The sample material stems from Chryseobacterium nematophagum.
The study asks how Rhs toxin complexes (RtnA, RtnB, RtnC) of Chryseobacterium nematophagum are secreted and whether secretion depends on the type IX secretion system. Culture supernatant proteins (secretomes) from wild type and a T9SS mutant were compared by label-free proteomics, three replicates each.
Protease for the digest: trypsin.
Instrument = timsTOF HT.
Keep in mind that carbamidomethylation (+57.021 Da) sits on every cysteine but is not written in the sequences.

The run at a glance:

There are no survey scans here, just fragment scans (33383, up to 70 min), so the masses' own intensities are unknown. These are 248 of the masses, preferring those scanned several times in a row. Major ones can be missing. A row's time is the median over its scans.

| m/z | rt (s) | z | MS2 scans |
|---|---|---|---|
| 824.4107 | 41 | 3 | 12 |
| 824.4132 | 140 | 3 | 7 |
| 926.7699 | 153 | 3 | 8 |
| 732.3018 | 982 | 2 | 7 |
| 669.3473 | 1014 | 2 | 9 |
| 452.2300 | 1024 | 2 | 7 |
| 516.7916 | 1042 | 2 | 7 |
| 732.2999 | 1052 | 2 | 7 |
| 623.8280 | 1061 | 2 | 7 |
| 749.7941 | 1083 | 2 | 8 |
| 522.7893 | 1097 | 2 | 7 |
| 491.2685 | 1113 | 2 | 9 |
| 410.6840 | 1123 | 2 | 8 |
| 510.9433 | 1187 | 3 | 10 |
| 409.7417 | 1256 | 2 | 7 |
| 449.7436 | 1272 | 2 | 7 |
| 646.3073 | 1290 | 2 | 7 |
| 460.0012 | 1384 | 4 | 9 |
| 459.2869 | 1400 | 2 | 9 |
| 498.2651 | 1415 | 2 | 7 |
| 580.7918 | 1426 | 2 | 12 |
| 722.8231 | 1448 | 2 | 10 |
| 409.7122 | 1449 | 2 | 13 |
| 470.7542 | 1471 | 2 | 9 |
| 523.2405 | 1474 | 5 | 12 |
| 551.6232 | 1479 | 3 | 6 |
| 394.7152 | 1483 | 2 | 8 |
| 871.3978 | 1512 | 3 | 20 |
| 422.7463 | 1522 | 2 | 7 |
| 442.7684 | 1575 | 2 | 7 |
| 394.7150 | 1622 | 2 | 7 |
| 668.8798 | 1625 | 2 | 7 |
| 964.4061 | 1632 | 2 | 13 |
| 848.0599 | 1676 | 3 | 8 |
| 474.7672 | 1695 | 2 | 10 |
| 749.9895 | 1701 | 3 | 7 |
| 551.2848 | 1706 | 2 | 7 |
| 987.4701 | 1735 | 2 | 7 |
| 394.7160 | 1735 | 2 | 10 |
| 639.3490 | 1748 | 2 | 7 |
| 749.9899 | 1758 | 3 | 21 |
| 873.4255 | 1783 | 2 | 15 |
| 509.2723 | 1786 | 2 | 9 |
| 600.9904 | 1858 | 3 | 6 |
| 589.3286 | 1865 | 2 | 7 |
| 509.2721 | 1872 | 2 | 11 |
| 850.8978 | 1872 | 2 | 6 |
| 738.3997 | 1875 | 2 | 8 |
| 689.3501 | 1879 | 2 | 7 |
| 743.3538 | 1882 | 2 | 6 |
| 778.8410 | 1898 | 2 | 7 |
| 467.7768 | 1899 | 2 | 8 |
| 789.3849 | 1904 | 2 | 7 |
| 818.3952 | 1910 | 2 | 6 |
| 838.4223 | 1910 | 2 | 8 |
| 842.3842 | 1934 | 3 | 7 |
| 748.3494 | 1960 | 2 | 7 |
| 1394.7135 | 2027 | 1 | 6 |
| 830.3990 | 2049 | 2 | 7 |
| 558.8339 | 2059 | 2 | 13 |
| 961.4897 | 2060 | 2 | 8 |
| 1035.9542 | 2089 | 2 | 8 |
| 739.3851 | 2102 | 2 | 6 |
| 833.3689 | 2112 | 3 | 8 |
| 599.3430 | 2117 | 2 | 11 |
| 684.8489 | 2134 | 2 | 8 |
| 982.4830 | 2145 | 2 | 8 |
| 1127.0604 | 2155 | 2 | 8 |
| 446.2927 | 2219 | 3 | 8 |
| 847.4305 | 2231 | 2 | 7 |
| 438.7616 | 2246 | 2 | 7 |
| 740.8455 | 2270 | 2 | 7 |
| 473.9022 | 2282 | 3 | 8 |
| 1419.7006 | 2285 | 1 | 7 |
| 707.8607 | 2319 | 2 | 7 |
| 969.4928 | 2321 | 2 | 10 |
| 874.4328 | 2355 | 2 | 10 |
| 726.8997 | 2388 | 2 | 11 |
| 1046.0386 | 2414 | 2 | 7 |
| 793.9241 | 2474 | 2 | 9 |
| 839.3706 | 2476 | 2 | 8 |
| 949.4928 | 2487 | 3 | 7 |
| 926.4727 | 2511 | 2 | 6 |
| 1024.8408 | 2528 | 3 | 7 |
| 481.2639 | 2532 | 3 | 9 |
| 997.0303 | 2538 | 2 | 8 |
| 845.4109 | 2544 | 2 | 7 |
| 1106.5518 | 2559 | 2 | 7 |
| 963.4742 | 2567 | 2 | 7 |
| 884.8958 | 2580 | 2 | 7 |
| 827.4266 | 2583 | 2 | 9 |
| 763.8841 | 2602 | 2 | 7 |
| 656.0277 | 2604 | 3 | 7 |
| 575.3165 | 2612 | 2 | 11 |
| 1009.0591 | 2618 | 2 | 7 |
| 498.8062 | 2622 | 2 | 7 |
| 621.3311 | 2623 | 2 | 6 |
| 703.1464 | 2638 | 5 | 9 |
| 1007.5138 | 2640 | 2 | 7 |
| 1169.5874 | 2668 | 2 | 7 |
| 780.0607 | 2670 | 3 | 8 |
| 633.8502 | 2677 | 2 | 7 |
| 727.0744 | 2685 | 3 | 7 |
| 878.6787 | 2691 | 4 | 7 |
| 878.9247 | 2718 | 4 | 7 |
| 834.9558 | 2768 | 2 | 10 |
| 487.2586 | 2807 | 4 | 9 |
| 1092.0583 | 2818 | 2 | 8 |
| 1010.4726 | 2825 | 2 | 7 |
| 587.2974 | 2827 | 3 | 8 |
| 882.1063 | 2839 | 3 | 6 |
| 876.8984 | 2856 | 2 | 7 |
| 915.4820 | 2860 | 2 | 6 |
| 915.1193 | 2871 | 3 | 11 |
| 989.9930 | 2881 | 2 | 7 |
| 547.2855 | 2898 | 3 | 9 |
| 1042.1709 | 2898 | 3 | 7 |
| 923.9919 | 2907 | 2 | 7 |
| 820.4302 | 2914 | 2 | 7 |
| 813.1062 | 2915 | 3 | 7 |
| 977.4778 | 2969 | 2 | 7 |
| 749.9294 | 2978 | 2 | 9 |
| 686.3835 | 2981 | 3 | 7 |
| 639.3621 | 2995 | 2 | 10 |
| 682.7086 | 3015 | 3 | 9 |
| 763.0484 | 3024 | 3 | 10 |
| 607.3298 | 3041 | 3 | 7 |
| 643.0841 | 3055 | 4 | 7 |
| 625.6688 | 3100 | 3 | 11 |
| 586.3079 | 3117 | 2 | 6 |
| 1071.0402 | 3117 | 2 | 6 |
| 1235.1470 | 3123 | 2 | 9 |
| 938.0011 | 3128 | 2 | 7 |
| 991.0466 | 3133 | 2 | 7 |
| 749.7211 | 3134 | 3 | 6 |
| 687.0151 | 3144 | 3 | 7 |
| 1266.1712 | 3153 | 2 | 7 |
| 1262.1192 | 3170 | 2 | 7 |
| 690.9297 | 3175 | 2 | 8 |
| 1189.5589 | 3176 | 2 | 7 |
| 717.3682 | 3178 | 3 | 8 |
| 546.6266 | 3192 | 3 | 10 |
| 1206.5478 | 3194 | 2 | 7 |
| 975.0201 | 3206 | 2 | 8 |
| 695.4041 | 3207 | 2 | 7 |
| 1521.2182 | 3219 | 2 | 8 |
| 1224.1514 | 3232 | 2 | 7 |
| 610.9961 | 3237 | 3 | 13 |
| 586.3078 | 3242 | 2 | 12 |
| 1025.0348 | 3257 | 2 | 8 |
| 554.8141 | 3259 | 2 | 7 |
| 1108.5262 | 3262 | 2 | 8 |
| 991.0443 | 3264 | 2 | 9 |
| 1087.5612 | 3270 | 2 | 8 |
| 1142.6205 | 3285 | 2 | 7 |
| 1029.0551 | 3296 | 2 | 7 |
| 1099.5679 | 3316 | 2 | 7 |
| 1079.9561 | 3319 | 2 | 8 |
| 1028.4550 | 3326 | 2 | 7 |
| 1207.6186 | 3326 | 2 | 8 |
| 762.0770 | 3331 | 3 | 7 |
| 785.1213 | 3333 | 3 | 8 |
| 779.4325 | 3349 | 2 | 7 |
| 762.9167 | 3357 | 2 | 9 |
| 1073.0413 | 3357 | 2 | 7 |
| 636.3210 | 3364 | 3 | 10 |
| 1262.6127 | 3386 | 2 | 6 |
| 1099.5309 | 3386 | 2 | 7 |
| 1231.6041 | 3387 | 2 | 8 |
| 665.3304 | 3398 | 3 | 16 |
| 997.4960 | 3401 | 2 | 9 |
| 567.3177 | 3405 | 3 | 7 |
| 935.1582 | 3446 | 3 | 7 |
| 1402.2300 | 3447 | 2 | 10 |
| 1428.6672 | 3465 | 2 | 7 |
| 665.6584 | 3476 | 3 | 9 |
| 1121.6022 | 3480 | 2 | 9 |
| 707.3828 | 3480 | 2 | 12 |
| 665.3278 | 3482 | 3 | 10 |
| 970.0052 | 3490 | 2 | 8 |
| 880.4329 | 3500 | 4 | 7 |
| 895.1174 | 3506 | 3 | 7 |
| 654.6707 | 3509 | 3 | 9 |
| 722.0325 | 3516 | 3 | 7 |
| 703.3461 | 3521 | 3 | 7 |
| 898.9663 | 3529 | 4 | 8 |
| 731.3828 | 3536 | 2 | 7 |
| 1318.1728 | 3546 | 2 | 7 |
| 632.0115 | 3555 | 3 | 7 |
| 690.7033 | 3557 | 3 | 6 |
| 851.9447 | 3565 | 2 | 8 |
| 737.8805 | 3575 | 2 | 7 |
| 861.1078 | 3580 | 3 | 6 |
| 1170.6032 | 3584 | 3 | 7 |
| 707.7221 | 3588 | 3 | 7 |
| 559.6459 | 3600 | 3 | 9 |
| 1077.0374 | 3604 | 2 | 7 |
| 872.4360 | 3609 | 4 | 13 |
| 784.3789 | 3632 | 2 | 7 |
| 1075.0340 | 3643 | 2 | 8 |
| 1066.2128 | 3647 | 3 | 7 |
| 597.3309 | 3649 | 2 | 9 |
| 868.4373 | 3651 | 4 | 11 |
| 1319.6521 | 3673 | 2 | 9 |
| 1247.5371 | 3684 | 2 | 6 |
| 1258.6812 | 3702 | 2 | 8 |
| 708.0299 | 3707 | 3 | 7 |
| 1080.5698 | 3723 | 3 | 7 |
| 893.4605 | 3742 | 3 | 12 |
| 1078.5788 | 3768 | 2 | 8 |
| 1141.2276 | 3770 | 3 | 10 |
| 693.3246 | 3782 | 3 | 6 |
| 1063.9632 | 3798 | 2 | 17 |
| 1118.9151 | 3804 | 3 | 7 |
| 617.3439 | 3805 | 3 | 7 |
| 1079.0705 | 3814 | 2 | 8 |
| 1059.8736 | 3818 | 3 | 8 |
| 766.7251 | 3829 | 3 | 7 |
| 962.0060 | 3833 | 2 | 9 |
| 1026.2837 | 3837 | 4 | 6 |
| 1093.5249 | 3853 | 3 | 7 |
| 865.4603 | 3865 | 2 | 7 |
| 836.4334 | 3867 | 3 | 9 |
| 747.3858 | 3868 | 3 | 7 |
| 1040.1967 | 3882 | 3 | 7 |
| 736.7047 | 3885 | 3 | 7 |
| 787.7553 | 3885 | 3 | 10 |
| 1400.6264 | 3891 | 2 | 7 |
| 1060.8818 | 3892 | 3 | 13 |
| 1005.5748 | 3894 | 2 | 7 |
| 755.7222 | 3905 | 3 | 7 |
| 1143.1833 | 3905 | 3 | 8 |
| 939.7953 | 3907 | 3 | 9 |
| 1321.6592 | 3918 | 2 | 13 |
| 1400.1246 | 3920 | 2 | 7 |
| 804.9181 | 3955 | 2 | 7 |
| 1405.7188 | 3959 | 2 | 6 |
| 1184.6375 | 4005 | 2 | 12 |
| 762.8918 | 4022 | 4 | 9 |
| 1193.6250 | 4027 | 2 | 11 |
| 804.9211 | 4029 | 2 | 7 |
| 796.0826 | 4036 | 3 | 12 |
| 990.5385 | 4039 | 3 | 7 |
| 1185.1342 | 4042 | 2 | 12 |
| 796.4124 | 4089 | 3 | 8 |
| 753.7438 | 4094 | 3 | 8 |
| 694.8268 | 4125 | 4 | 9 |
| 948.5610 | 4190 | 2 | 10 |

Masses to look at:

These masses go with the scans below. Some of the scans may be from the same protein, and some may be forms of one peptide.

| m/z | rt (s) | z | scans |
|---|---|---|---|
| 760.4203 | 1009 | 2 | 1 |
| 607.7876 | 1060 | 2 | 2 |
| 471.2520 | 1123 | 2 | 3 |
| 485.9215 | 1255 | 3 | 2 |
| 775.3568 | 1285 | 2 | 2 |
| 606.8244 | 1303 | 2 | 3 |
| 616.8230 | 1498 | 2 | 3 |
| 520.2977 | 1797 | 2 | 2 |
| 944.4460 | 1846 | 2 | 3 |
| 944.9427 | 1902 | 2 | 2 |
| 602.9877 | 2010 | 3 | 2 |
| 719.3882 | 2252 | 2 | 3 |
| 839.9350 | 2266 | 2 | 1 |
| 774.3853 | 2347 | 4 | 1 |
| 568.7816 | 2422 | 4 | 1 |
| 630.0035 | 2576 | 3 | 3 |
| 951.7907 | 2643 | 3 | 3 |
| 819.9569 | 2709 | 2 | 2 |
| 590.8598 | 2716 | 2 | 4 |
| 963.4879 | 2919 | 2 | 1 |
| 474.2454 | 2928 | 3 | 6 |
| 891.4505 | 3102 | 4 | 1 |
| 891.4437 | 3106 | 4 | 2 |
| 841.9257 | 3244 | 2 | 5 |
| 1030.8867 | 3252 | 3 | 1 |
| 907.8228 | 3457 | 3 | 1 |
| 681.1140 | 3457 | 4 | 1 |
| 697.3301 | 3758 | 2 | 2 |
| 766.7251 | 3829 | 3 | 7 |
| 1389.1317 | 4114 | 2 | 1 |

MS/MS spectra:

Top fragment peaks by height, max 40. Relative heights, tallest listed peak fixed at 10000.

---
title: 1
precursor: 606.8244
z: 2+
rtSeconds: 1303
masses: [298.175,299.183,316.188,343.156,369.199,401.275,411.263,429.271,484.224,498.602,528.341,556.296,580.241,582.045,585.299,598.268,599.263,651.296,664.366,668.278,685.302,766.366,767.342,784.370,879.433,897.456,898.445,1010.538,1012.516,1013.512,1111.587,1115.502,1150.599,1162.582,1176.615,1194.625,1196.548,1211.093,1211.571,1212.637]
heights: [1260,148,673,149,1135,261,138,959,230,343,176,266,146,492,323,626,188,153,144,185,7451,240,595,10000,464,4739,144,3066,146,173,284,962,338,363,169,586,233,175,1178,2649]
Best hit: TTLIVSNDHGR
Confidence: very high
Source protein: Sulfatase (D1632_07005, A0A3M7LBF3)
Peaks accounted for: 298.175 [b3-H2O], 316.188 [b3], 343.156 [y6++], 369.199 [y3], 401.275 [a4], 411.263 [b4-H2O], 429.271 [b4], 484.224 [y4], 528.341 [b5], 556.296 [y10++], 598.268 [y5], 668.278 [y6-NH3], 685.302 [y6], 766.366 [y7-H2O], 767.342 [y7-NH3], 784.370 [y7], 879.433 [y8-H2O], 897.456 [y8], 1010.538 [y9], 1111.587 [y10], 1212.637 [parent]

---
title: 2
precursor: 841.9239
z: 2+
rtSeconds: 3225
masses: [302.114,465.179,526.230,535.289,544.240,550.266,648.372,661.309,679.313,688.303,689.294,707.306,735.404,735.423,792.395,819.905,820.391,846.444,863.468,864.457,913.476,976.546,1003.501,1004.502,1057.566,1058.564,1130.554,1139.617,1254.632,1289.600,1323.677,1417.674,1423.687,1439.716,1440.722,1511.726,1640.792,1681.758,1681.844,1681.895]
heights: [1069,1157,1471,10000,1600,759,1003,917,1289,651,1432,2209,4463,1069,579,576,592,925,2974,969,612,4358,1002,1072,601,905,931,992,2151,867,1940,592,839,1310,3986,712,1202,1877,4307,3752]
Best hit: EIWDYIQSLPQYK
Confidence: very high
Source protein: Sulfatase (D1632_07005, A0A3M7LBF3)
Peaks accounted for: 302.114 [internal WD], 465.179 [internal WDY], 526.230 [b4-H2O], 535.289 [y4], 544.240 [b4], 648.372 [y5], 679.313 [a5], 689.294 [b5-H2O], 707.306 [b5], 735.404 [y6], 792.395 [a6], 820.391 [b6], 846.444 [y7-NH3], 863.468 [y7], 976.546 [y8], 1130.554 [b9-H2O], 1139.617 [y9], 1254.632 [y10], 1423.687 [y11-NH3], 1440.722 [y11]

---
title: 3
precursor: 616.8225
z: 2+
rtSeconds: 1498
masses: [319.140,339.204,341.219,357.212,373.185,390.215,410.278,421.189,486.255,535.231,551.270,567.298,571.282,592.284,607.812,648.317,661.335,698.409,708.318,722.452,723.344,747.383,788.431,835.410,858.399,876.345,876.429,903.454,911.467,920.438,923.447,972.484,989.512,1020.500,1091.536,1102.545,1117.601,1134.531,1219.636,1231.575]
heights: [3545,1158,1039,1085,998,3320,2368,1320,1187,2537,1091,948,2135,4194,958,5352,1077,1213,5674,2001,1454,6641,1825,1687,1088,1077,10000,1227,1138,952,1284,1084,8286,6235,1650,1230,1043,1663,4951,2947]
Best hit: DKLEVLNNCK
Confidence: very high
Source protein: Sulfatase (D1632_07005, A0A3M7LBF3)
Peaks accounted for: 339.204 [b3-H2O], 357.212 [b3], 421.189 [y3], 486.255 [b4], 535.231 [y4], 607.812 [parent-H2O++], 648.317 [y5], 698.409 [b6], 747.383 [y6], 858.399 [y7-H2O], 876.429 [y7], 972.484 [y8-NH3], 989.512 [y8], 1117.601 [y9]

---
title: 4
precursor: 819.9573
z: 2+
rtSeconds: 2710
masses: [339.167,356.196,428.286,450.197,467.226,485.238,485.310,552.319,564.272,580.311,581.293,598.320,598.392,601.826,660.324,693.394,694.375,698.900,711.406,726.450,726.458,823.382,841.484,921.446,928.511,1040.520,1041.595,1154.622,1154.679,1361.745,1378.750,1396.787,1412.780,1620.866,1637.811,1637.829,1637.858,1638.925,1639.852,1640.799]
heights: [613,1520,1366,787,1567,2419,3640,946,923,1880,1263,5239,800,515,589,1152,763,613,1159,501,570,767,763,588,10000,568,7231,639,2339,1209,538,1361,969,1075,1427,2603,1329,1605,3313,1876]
Best hit: EINQLISDQIGPIAK
Confidence: very high
Source protein: Acetate--CoA ligase (acs, A0A3M7LAN1)
Peaks accounted for: 339.167 [b3-H2O], 356.196 [internal INQ], 428.286 [y4], 467.226 [b4-H2O], 485.238 [b4], 485.310 [y5], 580.311 [b5-H2O], 581.293 [b5-NH3], 598.320 [b5], 598.392 [y6], 693.394 [b6-H2O], 694.375 [b6-NH3], 698.900 [y13++], 711.406 [b6], 726.450 [y7], 841.484 [y8], 928.511 [y9], 1041.595 [y10], 1154.622 [b10], 1154.679 [y11], 1378.750 [y13-H2O], 1396.787 [y13]

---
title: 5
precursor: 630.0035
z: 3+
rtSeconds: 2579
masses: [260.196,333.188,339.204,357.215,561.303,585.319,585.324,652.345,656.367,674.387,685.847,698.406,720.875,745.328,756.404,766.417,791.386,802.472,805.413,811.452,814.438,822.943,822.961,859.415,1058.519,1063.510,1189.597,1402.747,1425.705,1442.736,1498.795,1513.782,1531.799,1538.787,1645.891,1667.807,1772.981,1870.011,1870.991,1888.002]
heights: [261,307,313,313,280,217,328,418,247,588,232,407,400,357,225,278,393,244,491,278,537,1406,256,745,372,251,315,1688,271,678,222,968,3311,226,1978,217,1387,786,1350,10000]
Compared with scan 3, the neutral mass is about 655.36 Da heavier. The peaks in common include that scan's b3 and b6. Shifted by that mass: that scan's y6 to 1402.747 (y11 here), y7 to 1531.799 (y12 here), y9 to 1772.981 (y14 here).
Best hit: DKLEVLNNCKLDLWK
Confidence: very high
Source protein: Sulfatase (D1632_07005, A0A3M7LBF3)
Peaks accounted for: 333.188 [y2], 339.204 [b3-H2O], 357.215 [b3], 561.303 [y4], 585.324 [b5], 652.345 [y10++], 656.367 [y5-H2O], 674.387 [y5], 698.406 [b6], 802.472 [y6], 814.438 [y13-NH3++], 822.943 [y13++], 1402.747 [y11], 1425.705 [b12-NH3], 1442.736 [b12], 1513.782 [y12-H2O], 1531.799 [y12], 1538.787 [b13-NH3], 1772.981 [y14], 1888.002 [parent]

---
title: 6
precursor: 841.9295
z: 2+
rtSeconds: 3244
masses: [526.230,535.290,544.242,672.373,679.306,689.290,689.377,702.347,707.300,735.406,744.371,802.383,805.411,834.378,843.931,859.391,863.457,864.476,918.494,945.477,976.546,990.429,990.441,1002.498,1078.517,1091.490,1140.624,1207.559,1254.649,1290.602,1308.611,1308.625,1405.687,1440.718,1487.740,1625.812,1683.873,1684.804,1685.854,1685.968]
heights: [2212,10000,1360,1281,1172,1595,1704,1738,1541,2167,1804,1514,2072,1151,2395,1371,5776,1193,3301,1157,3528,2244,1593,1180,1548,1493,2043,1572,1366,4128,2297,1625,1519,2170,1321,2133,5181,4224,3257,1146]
The same precursor as scan 2 and at about the same time. The peaks in common include that scan's b4, b5, y4, y6, y7, y8, y10 and y11.
Best hit: EIWDYIQSLPQYK
Confidence: very high
Source protein: Sulfatase (D1632_07005, A0A3M7LBF3)
Peaks accounted for: 526.230 [b4-H2O], 535.290 [y4], 544.242 [b4], 679.306 [a5], 689.290 [b5-H2O], 707.300 [b5], 735.406 [y6], 802.383 [b6-H2O], 863.457 [y7], 976.546 [y8], 1254.649 [y10], 1440.718 [y11]

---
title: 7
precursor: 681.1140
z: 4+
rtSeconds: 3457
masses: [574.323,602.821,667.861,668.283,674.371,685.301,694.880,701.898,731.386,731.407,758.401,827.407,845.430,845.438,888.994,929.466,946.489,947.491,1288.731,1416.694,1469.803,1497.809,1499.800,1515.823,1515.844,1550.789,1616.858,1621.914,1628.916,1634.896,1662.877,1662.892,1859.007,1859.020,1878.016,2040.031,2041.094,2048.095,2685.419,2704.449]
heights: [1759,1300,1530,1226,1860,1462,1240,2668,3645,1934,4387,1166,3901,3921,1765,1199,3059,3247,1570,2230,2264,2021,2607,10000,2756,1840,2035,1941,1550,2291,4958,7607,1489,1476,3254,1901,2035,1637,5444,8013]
Best hit: IFLRDDDKSLIAQFLTNGTESIPK
Confidence: high
Source protein: Thioredoxin family protein (D1632_16630, A0A3M7L880)
Peaks accounted for: 667.861 [y12++], 674.371 [y6], 731.386 [y7], 845.438 [y8], 929.466 [y9-NH3], 946.489 [y9], 947.491 [y9 13C], 1497.809 [b13-H2O], 1515.823 [b13], 1634.896 [a14], 1662.892 [b14], 1859.007 [b16-H2O], 2048.095 [b18]

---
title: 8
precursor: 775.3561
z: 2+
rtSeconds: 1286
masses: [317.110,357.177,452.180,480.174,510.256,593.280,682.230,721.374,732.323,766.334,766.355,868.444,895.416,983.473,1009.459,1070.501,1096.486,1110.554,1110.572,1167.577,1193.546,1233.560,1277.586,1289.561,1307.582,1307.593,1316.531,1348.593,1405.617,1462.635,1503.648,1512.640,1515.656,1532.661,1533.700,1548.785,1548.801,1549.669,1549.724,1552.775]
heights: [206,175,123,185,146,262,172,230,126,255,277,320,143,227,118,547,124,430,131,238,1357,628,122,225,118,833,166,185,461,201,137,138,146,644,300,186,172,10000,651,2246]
Best hit: LENPSNQQEAEYK
Confidence: high
Source protein: Thioredoxin family protein (D1632_16630, A0A3M7L880)
Peaks accounted for: 357.177 [b3], 510.256 [y4], 766.334 [b7-NH3], 766.355 [parent-H2O++], 895.416 [y7], 1009.459 [y8], 1096.486 [y9], 1193.546 [y10], 1307.582 [y11], 1549.724 [parent]
Another precursor seems to contribute: SGGDYSDFKTEESK, charge 2, m/z 775.34; its peaks: 317.110 [b4], 480.174 [b5], 593.280 [y5], 682.230 [b7], 721.374 [y6], 868.444 [y7], 983.473 [y8], 1070.501 [y9], 1233.560 [y10], 1316.531 [b12], 1348.593 [y11], 1405.617 [y12], 1462.635 [y13]

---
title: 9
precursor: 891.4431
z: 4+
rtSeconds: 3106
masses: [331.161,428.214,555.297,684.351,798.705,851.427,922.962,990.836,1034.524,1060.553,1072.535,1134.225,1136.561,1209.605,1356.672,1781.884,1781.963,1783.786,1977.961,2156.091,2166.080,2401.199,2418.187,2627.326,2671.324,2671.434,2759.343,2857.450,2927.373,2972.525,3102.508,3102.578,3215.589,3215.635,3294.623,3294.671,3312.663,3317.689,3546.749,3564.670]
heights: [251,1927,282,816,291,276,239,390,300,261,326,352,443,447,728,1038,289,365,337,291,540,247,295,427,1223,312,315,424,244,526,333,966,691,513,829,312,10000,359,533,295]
Best hit: YSPNMIVMNLKDVDVNGHAENWDGYLQAIKK
Confidence: low
Source protein: Sulfatase (D1632_07005, A0A3M7LBF3), if the peptide is right
Peaks accounted for: 428.214 [internal VDVN], 555.297 [internal PNMIV], 851.427 [b15-H2O++], 990.836 [y26+++], 1034.524 [y27+++], 1072.535 [y28+++], 1136.561 [y20++], 1781.884 [parent++], 2627.326 [y23], 2857.450 [y25], 3215.589 [y28], 3294.623 [y29-H2O], 3312.663 [y29]

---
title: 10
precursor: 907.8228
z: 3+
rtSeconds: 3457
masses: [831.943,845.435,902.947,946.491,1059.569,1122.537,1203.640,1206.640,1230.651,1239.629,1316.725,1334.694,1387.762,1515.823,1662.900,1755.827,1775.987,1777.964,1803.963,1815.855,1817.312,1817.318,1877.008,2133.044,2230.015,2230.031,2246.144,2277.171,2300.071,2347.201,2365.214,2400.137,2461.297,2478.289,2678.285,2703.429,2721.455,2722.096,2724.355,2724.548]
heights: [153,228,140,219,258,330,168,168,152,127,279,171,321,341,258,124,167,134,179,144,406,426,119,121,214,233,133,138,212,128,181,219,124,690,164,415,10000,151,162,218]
Same neutral mass as scan 7, at another charge and at about the same time. The peaks in common include that scan's b13, b14, y8 and y9.
Best hit: IFLRDDDKSLIAQFLTNGTESIPK
Confidence: high
Source protein: Thioredoxin family protein (D1632_16630, A0A3M7L880)
Peaks accounted for: 831.943 [b14++], 845.435 [y8], 946.491 [y9], 1059.569 [y10], 1203.640 [b10], 1206.640 [y11], 1230.651 [b22-H2O++], 1316.725 [b11], 1334.694 [y12], 1387.762 [b12], 1515.823 [b13], 1662.900 [b14], 1775.987 [b15], 1877.008 [b16], 2347.201 [b21-H2O], 2365.214 [b21], 2461.297 [y22], 2478.289 [b22], 2721.455 [parent]

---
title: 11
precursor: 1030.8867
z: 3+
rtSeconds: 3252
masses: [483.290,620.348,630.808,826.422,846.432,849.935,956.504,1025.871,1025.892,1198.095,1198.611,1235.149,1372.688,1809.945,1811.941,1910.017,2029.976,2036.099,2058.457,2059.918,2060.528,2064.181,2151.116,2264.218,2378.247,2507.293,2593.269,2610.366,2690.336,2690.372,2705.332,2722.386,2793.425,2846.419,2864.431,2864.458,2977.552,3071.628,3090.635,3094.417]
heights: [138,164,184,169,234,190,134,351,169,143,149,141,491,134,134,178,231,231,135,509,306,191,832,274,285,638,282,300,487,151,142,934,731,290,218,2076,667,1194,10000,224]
Best hit: ILAANTENIDLILGGHTHTFLPEPQTFK
Confidence: high
Source protein: Bifunctional metallophosphatase/5'-nucleotidase (D1632_15840, A0A3M7LBY3)
Peaks accounted for: 483.290 [b5], 620.348 [y5], 846.432 [y7], 1809.945 [y16], 2036.099 [y18], 2151.116 [y19], 2264.218 [y20], 2378.247 [y21], 2507.293 [y22], 2705.332 [y24-NH3], 2722.386 [y24], 2793.425 [y25], 2846.419 [y26-H2O], 2864.458 [y26], 2977.552 [y27], 3090.635 [parent]

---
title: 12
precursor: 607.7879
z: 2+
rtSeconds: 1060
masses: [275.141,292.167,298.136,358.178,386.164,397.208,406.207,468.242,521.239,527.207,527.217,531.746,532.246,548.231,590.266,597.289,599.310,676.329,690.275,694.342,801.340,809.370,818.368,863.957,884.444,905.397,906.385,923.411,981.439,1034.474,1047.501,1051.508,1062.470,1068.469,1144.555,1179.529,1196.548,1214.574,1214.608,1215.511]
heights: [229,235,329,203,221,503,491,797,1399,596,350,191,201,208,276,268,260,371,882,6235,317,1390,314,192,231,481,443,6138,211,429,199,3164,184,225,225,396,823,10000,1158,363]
Best hit: YKNDPEAYSK
Confidence: very high
Source protein: Thioredoxin family protein (D1632_16630, A0A3M7L880)
Peaks accounted for: 275.141 [b2-NH3], 292.167 [b2], 397.208 [y3], 406.207 [b3], 468.242 [y4], 521.239 [b4], 597.289 [y5], 676.329 [y6-H2O], 694.342 [y6], 801.340 [b7-NH3], 809.370 [y7], 818.368 [b7], 905.397 [y8-H2O], 906.385 [y8-NH3], 923.411 [y8], 981.439 [b8], 1034.474 [y9-NH3], 1051.508 [y9], 1068.469 [b9], 1214.574 [parent]

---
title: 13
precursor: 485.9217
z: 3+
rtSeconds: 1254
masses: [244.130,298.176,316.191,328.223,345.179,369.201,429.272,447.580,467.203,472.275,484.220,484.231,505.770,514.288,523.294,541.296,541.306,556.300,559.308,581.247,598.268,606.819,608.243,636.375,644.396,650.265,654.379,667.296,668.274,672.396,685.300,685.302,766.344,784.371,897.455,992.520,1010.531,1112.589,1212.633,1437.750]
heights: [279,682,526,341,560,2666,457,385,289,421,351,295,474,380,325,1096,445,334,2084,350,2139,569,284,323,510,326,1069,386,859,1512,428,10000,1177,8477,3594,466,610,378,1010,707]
Compared with scan 1, this peptide measures about 243.11 Da heavier. The peaks in common include that scan's y3, y4, y5, y6, y7, y8, y9 and y10++. Shifted by that mass: that scan's b3 to 559.308 (b5 here), b4 to 672.396 (b6 here).
Best hit: DKTTLIVSNDHGR
Confidence: very high
Source protein: Sulfatase (D1632_07005, A0A3M7LBF3)
Peaks accounted for: 244.130 [b2], 328.223 [internal TLI], 345.179 [b3], 369.201 [y3], 429.272 [internal TTLI], 447.580 [y12+++], 467.203 [y4-NH3], 484.231 [y4], 505.770 [y9++], 541.296 [b5-H2O], 556.300 [y10++], 559.308 [b5], 581.247 [y5-NH3], 598.268 [y5], 606.819 [y11++], 644.396 [a6], 654.379 [b6-H2O], 667.296 [y6-H2O], 668.274 [y6-NH3], 672.396 [b6], 685.302 [y6], 784.371 [y7], 897.455 [y8], 992.520 [y9-H2O], 1010.531 [y9], 1212.633 [y11]

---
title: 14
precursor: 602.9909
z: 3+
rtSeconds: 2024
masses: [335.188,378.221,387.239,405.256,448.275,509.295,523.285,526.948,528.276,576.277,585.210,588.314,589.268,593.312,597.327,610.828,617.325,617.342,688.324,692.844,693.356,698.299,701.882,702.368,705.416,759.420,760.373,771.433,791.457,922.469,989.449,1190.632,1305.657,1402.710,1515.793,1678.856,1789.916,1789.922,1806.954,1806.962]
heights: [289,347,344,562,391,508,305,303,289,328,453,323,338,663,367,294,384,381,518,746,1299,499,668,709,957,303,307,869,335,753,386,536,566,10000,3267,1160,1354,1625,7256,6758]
Best hit: KYIPDEDQLKELTSK
Confidence: very high
Source protein: Thioredoxin family protein (D1632_16630, A0A3M7L880)
Peaks accounted for: 335.188 [y3], 387.239 [b3-H2O], 405.256 [b3], 448.275 [y4], 617.325 [b5], 692.844 [y12-H2O++], 693.356 [y12-NH3++], 698.299 [internal PDEDQL], 705.416 [y6], 989.449 [b8], 1190.632 [y10], 1305.657 [y11], 1402.710 [y12], 1515.793 [y13], 1678.856 [y14], 1806.954 [parent]

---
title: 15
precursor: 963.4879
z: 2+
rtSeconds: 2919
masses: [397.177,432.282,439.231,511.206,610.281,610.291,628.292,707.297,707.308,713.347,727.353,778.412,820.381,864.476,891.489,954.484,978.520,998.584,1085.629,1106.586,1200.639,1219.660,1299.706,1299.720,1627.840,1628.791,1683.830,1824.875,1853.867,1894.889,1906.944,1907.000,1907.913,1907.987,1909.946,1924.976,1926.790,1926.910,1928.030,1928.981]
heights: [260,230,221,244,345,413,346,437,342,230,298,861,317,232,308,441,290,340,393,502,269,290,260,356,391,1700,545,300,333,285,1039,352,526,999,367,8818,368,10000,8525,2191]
Relative to scan 6, this peptide measures about 243.12 Da heavier. Shared peaks include scan 6's b5. Shifted by that mass: scan 6's y4 to 778.412 (y6 here), y6 to 978.520 (y8 here), y7 to 1106.586 (y9 here), y8 to 1219.660 (y10 here), y11 to 1683.830 (y13 here).
Best hit: EIWDYIQSLPQYKDK
Confidence: high
Source protein: Sulfatase (D1632_07005, A0A3M7LBF3)
Peaks accounted for: 707.308 [b5], 778.412 [y6], 820.381 [b6], 891.489 [y7], 954.484 [parent-H2O++], 978.520 [y8], 1106.586 [y9], 1219.660 [y10], 1683.830 [y13]

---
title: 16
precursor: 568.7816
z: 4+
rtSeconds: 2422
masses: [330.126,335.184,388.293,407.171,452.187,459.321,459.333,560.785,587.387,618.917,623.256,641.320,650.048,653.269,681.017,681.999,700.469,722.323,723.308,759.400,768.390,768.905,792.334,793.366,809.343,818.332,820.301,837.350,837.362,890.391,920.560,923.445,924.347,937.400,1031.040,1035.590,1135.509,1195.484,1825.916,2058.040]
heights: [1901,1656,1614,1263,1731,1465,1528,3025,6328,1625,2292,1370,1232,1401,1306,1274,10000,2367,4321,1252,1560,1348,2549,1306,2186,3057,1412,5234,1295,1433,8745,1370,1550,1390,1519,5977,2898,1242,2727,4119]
Best hit: DVDVNGHAENWDGYLQAIKK
Confidence: very high
Source protein: Sulfatase (D1632_07005, A0A3M7LBF3)
Peaks accounted for: 330.126 [b3], 388.293 [y3], 452.187 [internal HAEN], 459.333 [y4], 587.387 [y5], 700.469 [y6], 759.400 [y13-H2O++], 768.390 [y13++], 920.560 [y8], 937.400 [b9], 1035.590 [y9], 1825.916 [y16-H2O], 2058.040 [y18]

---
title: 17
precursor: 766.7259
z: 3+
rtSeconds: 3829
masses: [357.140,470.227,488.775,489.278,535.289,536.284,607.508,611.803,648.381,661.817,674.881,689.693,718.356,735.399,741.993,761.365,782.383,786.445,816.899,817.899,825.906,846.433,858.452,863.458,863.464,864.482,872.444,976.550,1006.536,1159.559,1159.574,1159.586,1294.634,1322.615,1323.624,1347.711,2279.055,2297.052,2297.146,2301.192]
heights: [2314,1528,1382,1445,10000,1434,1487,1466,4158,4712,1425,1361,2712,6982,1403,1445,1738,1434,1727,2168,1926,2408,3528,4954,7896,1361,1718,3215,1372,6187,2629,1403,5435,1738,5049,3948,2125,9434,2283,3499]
Against scan 6, this peptide measures about 615.31 Da heavier. The peaks in common include that scan's y4, y6, y7 and y8. Moved by the same mass: scan 6's b4 to 1159.559 (b10 here), b5 to 1322.615 (b11 here).
Best hit: TDASIKEIWDYIQSLPQYK
Confidence: high
Source protein: Sulfatase (D1632_07005, A0A3M7LBF3)
Peaks accounted for: 357.140 [b4-H2O], 470.227 [b5-H2O], 488.775 [y8++], 489.278 [y8++ 13C], 535.289 [y4], 648.381 [y5], 661.817 [b11++], 718.356 [b12++], 735.399 [y6], 782.383 [b13++], 816.899 [b14-H2O++], 825.906 [b14++], 846.433 [y7-NH3], 858.452 [b8], 863.464 [y7], 976.550 [y8], 1159.559 [b10], 1294.634 [a11], 1322.615 [b11]

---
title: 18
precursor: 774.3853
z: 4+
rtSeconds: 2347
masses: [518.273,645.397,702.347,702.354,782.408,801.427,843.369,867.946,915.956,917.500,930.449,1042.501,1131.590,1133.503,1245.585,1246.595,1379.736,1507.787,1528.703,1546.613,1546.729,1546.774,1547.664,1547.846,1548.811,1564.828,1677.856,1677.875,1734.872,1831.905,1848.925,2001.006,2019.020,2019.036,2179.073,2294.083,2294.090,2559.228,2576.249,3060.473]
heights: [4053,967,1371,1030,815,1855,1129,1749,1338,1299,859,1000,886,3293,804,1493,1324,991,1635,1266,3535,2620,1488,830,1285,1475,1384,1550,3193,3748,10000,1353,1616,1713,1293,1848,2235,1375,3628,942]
Best hit: NKFQPSVDCGINGNGSGFREDAVTVLNAK
Confidence: high
Source protein: Sulfatase (D1632_07005, A0A3M7LBF3)
Peaks accounted for: 518.273 [b4], 645.397 [y6], 702.354 [b6], 782.408 [y15++], 801.427 [b7], 867.946 [y17++], 915.956 [y18-H2O++], 1133.503 [b10], 1246.595 [b11], 1546.774 [y15-NH3], 1677.856 [y16], 1734.872 [y17], 1831.905 [y18-NH3], 1848.925 [y18], 2001.006 [y20-H2O], 2019.020 [y20], 2179.073 [y21], 2294.083 [y22], 2559.228 [y25-H2O]

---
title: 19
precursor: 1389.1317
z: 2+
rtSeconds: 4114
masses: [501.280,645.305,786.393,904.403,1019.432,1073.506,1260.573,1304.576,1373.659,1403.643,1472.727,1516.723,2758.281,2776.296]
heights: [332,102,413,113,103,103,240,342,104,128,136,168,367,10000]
Best hit: no peptide assigned
A peptide near this m/z would explain some peaks: NMVTGAAQMDGAILVCAATDGPMPQTR, charge 2, m/z 1388.65; its peaks: 501.280 [y4], 645.305 [b7], 786.393 [y7], 904.403 [b9], 1019.432 [b10], 1073.506 [y10], 1260.573 [b13], 1304.576 [y12], 1373.659 [b14], 1403.643 [y13], 1472.727 [b15], 1516.723 [y14]

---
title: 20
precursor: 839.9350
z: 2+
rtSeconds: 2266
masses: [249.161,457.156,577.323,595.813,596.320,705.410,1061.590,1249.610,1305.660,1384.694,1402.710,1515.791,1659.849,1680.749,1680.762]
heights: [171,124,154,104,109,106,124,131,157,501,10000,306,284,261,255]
Compared with scan 14, this peptide measures about 128.10 Da lighter. Shared peaks include that scan's y6, y11, y12 and y13.
Best hit: YIPDEDQLKELTSK
Confidence: very high
Source protein: Thioredoxin family protein (D1632_16630, A0A3M7L880)
Peaks accounted for: 249.161 [a2], 457.156 [internal PDED], 577.323 [y5], 595.813 [y10++], 596.320 [y10++ 13C], 705.410 [y6], 1061.590 [y9], 1305.660 [y11], 1384.694 [y12-H2O], 1402.710 [y12], 1515.791 [y13]

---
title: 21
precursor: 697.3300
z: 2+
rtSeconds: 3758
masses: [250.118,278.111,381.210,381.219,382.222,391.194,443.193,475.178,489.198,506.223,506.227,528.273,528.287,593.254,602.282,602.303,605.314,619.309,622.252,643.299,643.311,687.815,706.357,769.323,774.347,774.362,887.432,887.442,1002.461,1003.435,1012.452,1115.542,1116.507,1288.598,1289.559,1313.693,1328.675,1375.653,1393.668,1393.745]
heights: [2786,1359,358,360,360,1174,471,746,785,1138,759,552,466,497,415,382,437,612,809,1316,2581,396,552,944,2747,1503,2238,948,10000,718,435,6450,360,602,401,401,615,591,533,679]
Best hit: not identified
A peptide near this m/z would explain some peaks: NYIDLMDFFSK, charge 2, m/z 696.83; its peaks: 278.111 [b2], 381.210 [y3], 391.194 [b3], 506.223 [b4], 619.309 [b5], 643.311 [y5], 774.347 [y6], 887.432 [y7], 1002.461 [y8], 1115.542 [y9]

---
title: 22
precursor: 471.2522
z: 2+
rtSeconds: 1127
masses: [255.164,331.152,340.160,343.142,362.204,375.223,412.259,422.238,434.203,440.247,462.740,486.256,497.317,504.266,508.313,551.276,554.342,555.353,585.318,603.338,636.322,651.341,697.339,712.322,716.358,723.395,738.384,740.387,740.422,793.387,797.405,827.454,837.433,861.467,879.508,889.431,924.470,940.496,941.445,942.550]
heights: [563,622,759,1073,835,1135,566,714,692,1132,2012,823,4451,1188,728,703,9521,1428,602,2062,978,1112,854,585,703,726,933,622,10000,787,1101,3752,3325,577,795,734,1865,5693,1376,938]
Best hit: NSWGPRPK
Confidence: very high
Source protein: Thioredoxin family protein (D1632_16630, A0A3M7L880)
Peaks accounted for: 362.204 [y6-NH3++], 462.740 [parent-NH3++], 497.317 [y4], 554.342 [y5], 723.395 [y6-NH3], 740.422 [y6], 827.454 [y7]

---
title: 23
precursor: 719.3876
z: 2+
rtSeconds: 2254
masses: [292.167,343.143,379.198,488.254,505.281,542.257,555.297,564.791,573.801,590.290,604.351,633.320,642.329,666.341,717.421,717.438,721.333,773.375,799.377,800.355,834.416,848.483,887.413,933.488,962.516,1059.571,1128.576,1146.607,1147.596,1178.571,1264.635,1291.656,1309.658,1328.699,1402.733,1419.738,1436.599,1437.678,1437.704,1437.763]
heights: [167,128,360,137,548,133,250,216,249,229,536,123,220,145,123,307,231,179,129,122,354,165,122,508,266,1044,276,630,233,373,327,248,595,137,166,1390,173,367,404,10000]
Best hit: KYSPNMIVMNLK
Confidence: very high
Source protein: Sulfatase (D1632_07005, A0A3M7LBF3)
Peaks accounted for: 292.167 [b2], 343.143 [internal PNM], 379.198 [b3], 488.254 [y4-NH3], 505.281 [y4], 555.297 [internal PNMIV], 564.791 [y10-H2O++], 573.801 [y10++], 590.290 [b5], 604.351 [y5], 717.438 [y6], 721.333 [b6], 834.416 [b7], 848.483 [y7], 933.488 [b8], 962.516 [y8], 1059.571 [y9], 1146.607 [y10], 1178.571 [b10], 1291.656 [b11], 1309.658 [y11], 1437.763 [parent]

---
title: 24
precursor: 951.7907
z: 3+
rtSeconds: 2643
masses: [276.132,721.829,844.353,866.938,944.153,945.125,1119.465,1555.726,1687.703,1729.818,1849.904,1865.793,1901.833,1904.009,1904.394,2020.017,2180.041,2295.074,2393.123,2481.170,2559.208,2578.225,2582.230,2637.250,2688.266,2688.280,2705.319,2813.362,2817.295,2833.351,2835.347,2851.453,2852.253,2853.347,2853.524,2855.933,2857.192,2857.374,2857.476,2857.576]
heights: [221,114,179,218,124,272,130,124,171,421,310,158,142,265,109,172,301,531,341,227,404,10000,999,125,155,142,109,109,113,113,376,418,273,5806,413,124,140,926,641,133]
Best hit: FQPSVDCGIN(deam)GNGSGFREDAVTVLNAK
Confidence: low
Alternative assignments: FQPSVDCGINGN(deam)GSGFREDAVTVLNAK (very low)
The doubt is over which residue is modified.
Source protein: Sulfatase (D1632_07005, A0A3M7LBF3), if the peptide is right
Peaks accounted for (first sequence): 276.132 [b2], 1119.465 [b10], 1849.904 [y18], 2020.017 [y20], 2180.041 [y21], 2295.074 [y22], 2481.170 [y24], 2578.225 [y25], 2688.266 [y26-H2O], 2853.347 [parent]

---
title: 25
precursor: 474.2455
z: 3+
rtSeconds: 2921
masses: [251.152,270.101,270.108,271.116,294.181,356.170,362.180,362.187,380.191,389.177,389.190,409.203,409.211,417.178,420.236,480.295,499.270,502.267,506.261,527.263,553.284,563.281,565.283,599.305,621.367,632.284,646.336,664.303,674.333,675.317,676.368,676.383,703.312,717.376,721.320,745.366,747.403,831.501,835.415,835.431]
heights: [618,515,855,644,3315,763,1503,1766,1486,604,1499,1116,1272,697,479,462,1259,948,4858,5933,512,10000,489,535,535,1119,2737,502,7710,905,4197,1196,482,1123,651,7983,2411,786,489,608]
Best hit: HIEFFAIGPDFK
Confidence: very high
Source protein: Sulfatase (D1632_07005, A0A3M7LBF3)
Peaks accounted for: 251.152 [b2], 270.108 [internal GPD], 294.181 [y2], 362.180 [b3-H2O], 380.191 [b3], 409.211 [y3], 417.178 [internal GPDF], 499.270 [a4], 506.261 [y4], 527.263 [b4], 563.281 [y5], 646.336 [a5], 674.333 [b5], 676.368 [y6], 717.376 [a6], 745.366 [b6], 747.403 [y7]

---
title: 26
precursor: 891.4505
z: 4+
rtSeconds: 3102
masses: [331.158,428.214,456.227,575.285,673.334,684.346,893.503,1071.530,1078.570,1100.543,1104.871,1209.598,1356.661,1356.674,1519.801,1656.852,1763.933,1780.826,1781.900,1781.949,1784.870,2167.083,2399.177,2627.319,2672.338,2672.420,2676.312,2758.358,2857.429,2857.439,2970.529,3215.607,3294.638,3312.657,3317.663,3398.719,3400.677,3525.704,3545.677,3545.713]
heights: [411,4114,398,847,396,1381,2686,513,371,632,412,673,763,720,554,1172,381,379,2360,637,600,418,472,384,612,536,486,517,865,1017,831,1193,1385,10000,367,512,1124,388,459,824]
Best hit: YSPNMIVMNLKDVDVNGHAENWDGYLQAIKK
Confidence: low
Source protein: Sulfatase (D1632_07005, A0A3M7LBF3), if the peptide is right
Peaks accounted for: 428.214 [internal VDVN], 456.227 [internal PNMI], 1656.852 [y29++], 2627.319 [y23], 2758.358 [y24], 2857.429 [y25], 2970.529 [y26], 3215.607 [y28], 3294.638 [y29-H2O], 3312.657 [y29]

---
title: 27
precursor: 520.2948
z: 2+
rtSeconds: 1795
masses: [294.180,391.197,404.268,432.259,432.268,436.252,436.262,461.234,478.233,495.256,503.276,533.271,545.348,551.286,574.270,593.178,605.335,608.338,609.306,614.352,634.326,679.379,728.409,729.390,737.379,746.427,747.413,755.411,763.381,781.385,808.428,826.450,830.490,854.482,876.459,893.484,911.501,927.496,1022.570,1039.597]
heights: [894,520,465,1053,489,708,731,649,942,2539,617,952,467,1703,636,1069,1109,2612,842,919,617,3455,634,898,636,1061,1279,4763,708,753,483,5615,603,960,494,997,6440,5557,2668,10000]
Best hit: KGVFISNFK
Confidence: high
Source protein: Sulfatase (D1632_07005, A0A3M7LBF3)
Peaks accounted for: 294.180 [y2], 391.197 [y3-NH3], 404.268 [a4], 432.259 [b4], 478.233 [y4-NH3], 495.256 [y4], 545.348 [b5], 608.338 [y5], 728.409 [b7-H2O], 729.390 [b7-NH3], 746.427 [b7], 755.411 [y6], 854.482 [y7], 876.459 [b8-NH3], 893.484 [b8], 911.501 [y8], 1039.597 [parent]
Another precursor seems to contribute: ITFKDAAFK, charge 2, m/z 520.80; its peaks: 436.252 [y4], 551.286 [y5], 679.379 [y6], 826.450 [y7], 927.496 [y8]

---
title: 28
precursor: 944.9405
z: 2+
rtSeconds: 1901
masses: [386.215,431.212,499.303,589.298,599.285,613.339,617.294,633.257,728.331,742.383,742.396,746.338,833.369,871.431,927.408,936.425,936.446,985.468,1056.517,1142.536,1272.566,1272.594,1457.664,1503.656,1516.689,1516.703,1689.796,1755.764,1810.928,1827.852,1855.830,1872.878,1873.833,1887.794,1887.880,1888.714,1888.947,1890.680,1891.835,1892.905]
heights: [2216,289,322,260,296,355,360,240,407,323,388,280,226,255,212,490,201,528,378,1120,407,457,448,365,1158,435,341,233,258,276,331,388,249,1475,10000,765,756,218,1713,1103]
Best hit: ISETWESANQ(deam)ENIPNR
Confidence: high
Source protein: Sulfatase (D1632_07005, A0A3M7LBF3)
Peaks accounted for: 386.215 [y3], 431.212 [b4], 499.303 [y4], 589.298 [a5], 599.285 [b5-H2O], 613.339 [y5], 617.294 [b5], 728.331 [b6-H2O], 742.383 [y6], 746.338 [b6], 833.369 [b7], 871.431 [y7], 936.425 [parent-NH3++], 985.468 [y8], 1056.517 [y9], 1272.594 [y11], 1503.656 [b13]

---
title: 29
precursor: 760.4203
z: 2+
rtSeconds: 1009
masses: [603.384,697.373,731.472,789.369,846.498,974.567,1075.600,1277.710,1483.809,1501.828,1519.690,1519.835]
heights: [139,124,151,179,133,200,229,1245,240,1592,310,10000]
Best hit: EITTTQDKNTIKK
Confidence: very high
Source protein: Acyl-CoA--6-aminopenicillanic acid acyl-transferase (D1632_00795, A0A3M7LEP7)
Peaks accounted for: 603.384 [y5], 731.472 [y6], 789.369 [b7], 846.498 [y7], 974.567 [y8], 1075.600 [y9], 1277.710 [y11], 1519.835 [parent]

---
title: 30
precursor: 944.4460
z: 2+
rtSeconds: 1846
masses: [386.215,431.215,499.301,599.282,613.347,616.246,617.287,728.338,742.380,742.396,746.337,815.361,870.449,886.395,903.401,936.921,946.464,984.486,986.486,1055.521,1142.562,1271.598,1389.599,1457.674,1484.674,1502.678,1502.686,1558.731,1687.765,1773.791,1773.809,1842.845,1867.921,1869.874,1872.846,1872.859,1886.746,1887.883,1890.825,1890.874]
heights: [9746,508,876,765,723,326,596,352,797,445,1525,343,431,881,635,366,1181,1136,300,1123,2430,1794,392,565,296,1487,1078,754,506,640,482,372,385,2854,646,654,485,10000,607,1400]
Compared with scan 28, this peptide measures about 0.99 Da lighter. Shared peaks include that scan's b4, b5, b6, y3, y4, y5 and y6. Shifted by that mass: that scan's b13 to 1502.678, y7 to 870.449, y8 to 984.486, y9 to 1055.521, y11 to 1271.598.
Best hit: ISETWESANQENIPNR
Confidence: very high
Source protein: Sulfatase (D1632_07005, A0A3M7LBF3)
Peaks accounted for: 386.215 [y3], 431.215 [b4], 499.301 [y4], 599.282 [b5-H2O], 613.347 [y5], 617.287 [b5], 728.338 [b6-H2O], 742.380 [y6], 746.337 [b6], 815.361 [b7-H2O], 870.449 [y7], 886.395 [b8-H2O], 984.486 [y8], 1055.521 [y9], 1142.562 [y10], 1271.598 [y11], 1389.599 [b12], 1457.674 [y12], 1484.674 [b13-H2O], 1502.678 [b13], 1558.731 [y13], 1687.765 [y14], 1887.883 [parent]

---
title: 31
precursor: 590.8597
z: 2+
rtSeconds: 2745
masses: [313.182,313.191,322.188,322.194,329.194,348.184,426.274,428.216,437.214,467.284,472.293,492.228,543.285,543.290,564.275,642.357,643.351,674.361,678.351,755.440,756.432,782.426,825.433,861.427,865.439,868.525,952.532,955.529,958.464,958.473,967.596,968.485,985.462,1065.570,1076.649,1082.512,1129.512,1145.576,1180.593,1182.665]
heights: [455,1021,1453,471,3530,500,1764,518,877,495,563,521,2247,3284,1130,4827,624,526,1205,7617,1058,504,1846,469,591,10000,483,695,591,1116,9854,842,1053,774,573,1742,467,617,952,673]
Best hit: NVVLLVVDGPR
Confidence: very high
Source protein: Sulfatase (D1632_07005, A0A3M7LBF3)
Peaks accounted for: 313.191 [b3], 329.194 [y3], 426.274 [b4], 543.290 [y5], 642.357 [y6], 755.440 [y7], 868.525 [y8], 967.596 [y9]

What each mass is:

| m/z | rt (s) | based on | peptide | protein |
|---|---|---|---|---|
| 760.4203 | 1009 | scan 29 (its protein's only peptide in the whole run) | EITTTQDKNTIKK | Acyl-CoA--6-aminopenicillanic acid acyl-transferase (A0A3M7LEP7) (rests on one peptide) |
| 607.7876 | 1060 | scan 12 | YKNDPEAYSK | Thioredoxin family protein (A0A3M7L880) |
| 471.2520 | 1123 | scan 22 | NSWGPRPK | Thioredoxin family protein (A0A3M7L880) |
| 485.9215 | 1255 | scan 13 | DKTTLIVSNDHGR | Sulfatase (A0A3M7LBF3) |
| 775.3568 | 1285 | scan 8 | LENPSNQQEAEYK | Thioredoxin family protein (A0A3M7L880) |
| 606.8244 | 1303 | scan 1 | TTLIVSNDHGR | Sulfatase (A0A3M7LBF3) |
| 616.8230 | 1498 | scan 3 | DKLEVLNNCK | Sulfatase (A0A3M7LBF3) |
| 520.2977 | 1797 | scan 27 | KGVFISNFK | Sulfatase (A0A3M7LBF3) |
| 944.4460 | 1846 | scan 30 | ISETWESANQENIPNR | Sulfatase (A0A3M7LBF3) |
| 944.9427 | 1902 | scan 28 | ISETWESANQ(deam)ENIPNR | Sulfatase (A0A3M7LBF3) |
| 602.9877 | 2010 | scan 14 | KYIPDEDQLKELTSK | Thioredoxin family protein (A0A3M7L880) |
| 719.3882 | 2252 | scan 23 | KYSPNMIVMNLK | Sulfatase (A0A3M7LBF3) |
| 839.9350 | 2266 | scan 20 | YIPDEDQLKELTSK | Thioredoxin family protein (A0A3M7L880) |
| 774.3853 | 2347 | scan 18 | NKFQPSVDCGINGNGSGFREDAVTVLNAK | Sulfatase (A0A3M7LBF3) |
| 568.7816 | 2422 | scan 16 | DVDVNGHAENWDGYLQAIKK | Sulfatase (A0A3M7LBF3) |
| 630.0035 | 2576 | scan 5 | DKLEVLNNCKLDLWK | Sulfatase (A0A3M7LBF3) |
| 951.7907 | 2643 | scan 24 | FQPSVDCGIN(deam)GNGSGFREDAVTVLNAK (uncertain) | Sulfatase (A0A3M7LBF3), if the peptide is right |
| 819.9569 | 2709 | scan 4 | EINQLISDQIGPIAK | acs |
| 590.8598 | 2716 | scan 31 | NVVLLVVDGPR | Sulfatase (A0A3M7LBF3) |
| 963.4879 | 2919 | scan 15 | EIWDYIQSLPQYKDK | Sulfatase (A0A3M7LBF3) |
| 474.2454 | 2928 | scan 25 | HIEFFAIGPDFK | Sulfatase (A0A3M7LBF3) |
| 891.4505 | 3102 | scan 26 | YSPNMIVMNLKDVDVNGHAENWDGYLQAIKK (uncertain) | Sulfatase (A0A3M7LBF3), if the peptide is right |
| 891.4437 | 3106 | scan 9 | YSPNMIVMNLKDVDVNGHAENWDGYLQAIKK (uncertain) | Sulfatase (A0A3M7LBF3), if the peptide is right |
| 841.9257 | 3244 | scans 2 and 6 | EIWDYIQSLPQYK | Sulfatase (A0A3M7LBF3) |
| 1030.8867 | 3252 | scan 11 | ILAANTENIDLILGGHTHTFLPEPQTFK | Bifunctional metallophosphatase/5'-nucleotidase (A0A3M7LBY3) |
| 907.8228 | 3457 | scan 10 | IFLRDDDKSLIAQFLTNGTESIPK | Thioredoxin family protein (A0A3M7L880) |
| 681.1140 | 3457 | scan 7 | IFLRDDDKSLIAQFLTNGTESIPK | Thioredoxin family protein (A0A3M7L880) |
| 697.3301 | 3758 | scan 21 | unlabelled | - |
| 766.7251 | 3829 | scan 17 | TDASIKEIWDYIQSLPQYK | Sulfatase (A0A3M7LBF3) |
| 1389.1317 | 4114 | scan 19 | unlabelled | - |

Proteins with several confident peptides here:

- Scans 1, 2, 3, 5, 6, 13, 15, 16, 17, 18, 23, 25, 27, 28, 30 and 31: 14 peptides of Sulfatase (D1632_07005, A0A3M7LBF3). These scans cover residues 39-65, 71-79, 136-179, 184-247 and 268-279 of its 319 residues. Scans 9, 24 and 26 may belong here too.
- Scans 7, 8, 10, 12, 14, 20 and 22: 6 peptides of Thioredoxin family protein (D1632_16630, A0A3M7L880). These scans cover residues 22-34, 50-64, 100-123, 135-142 and 151-160 of its 187 residues.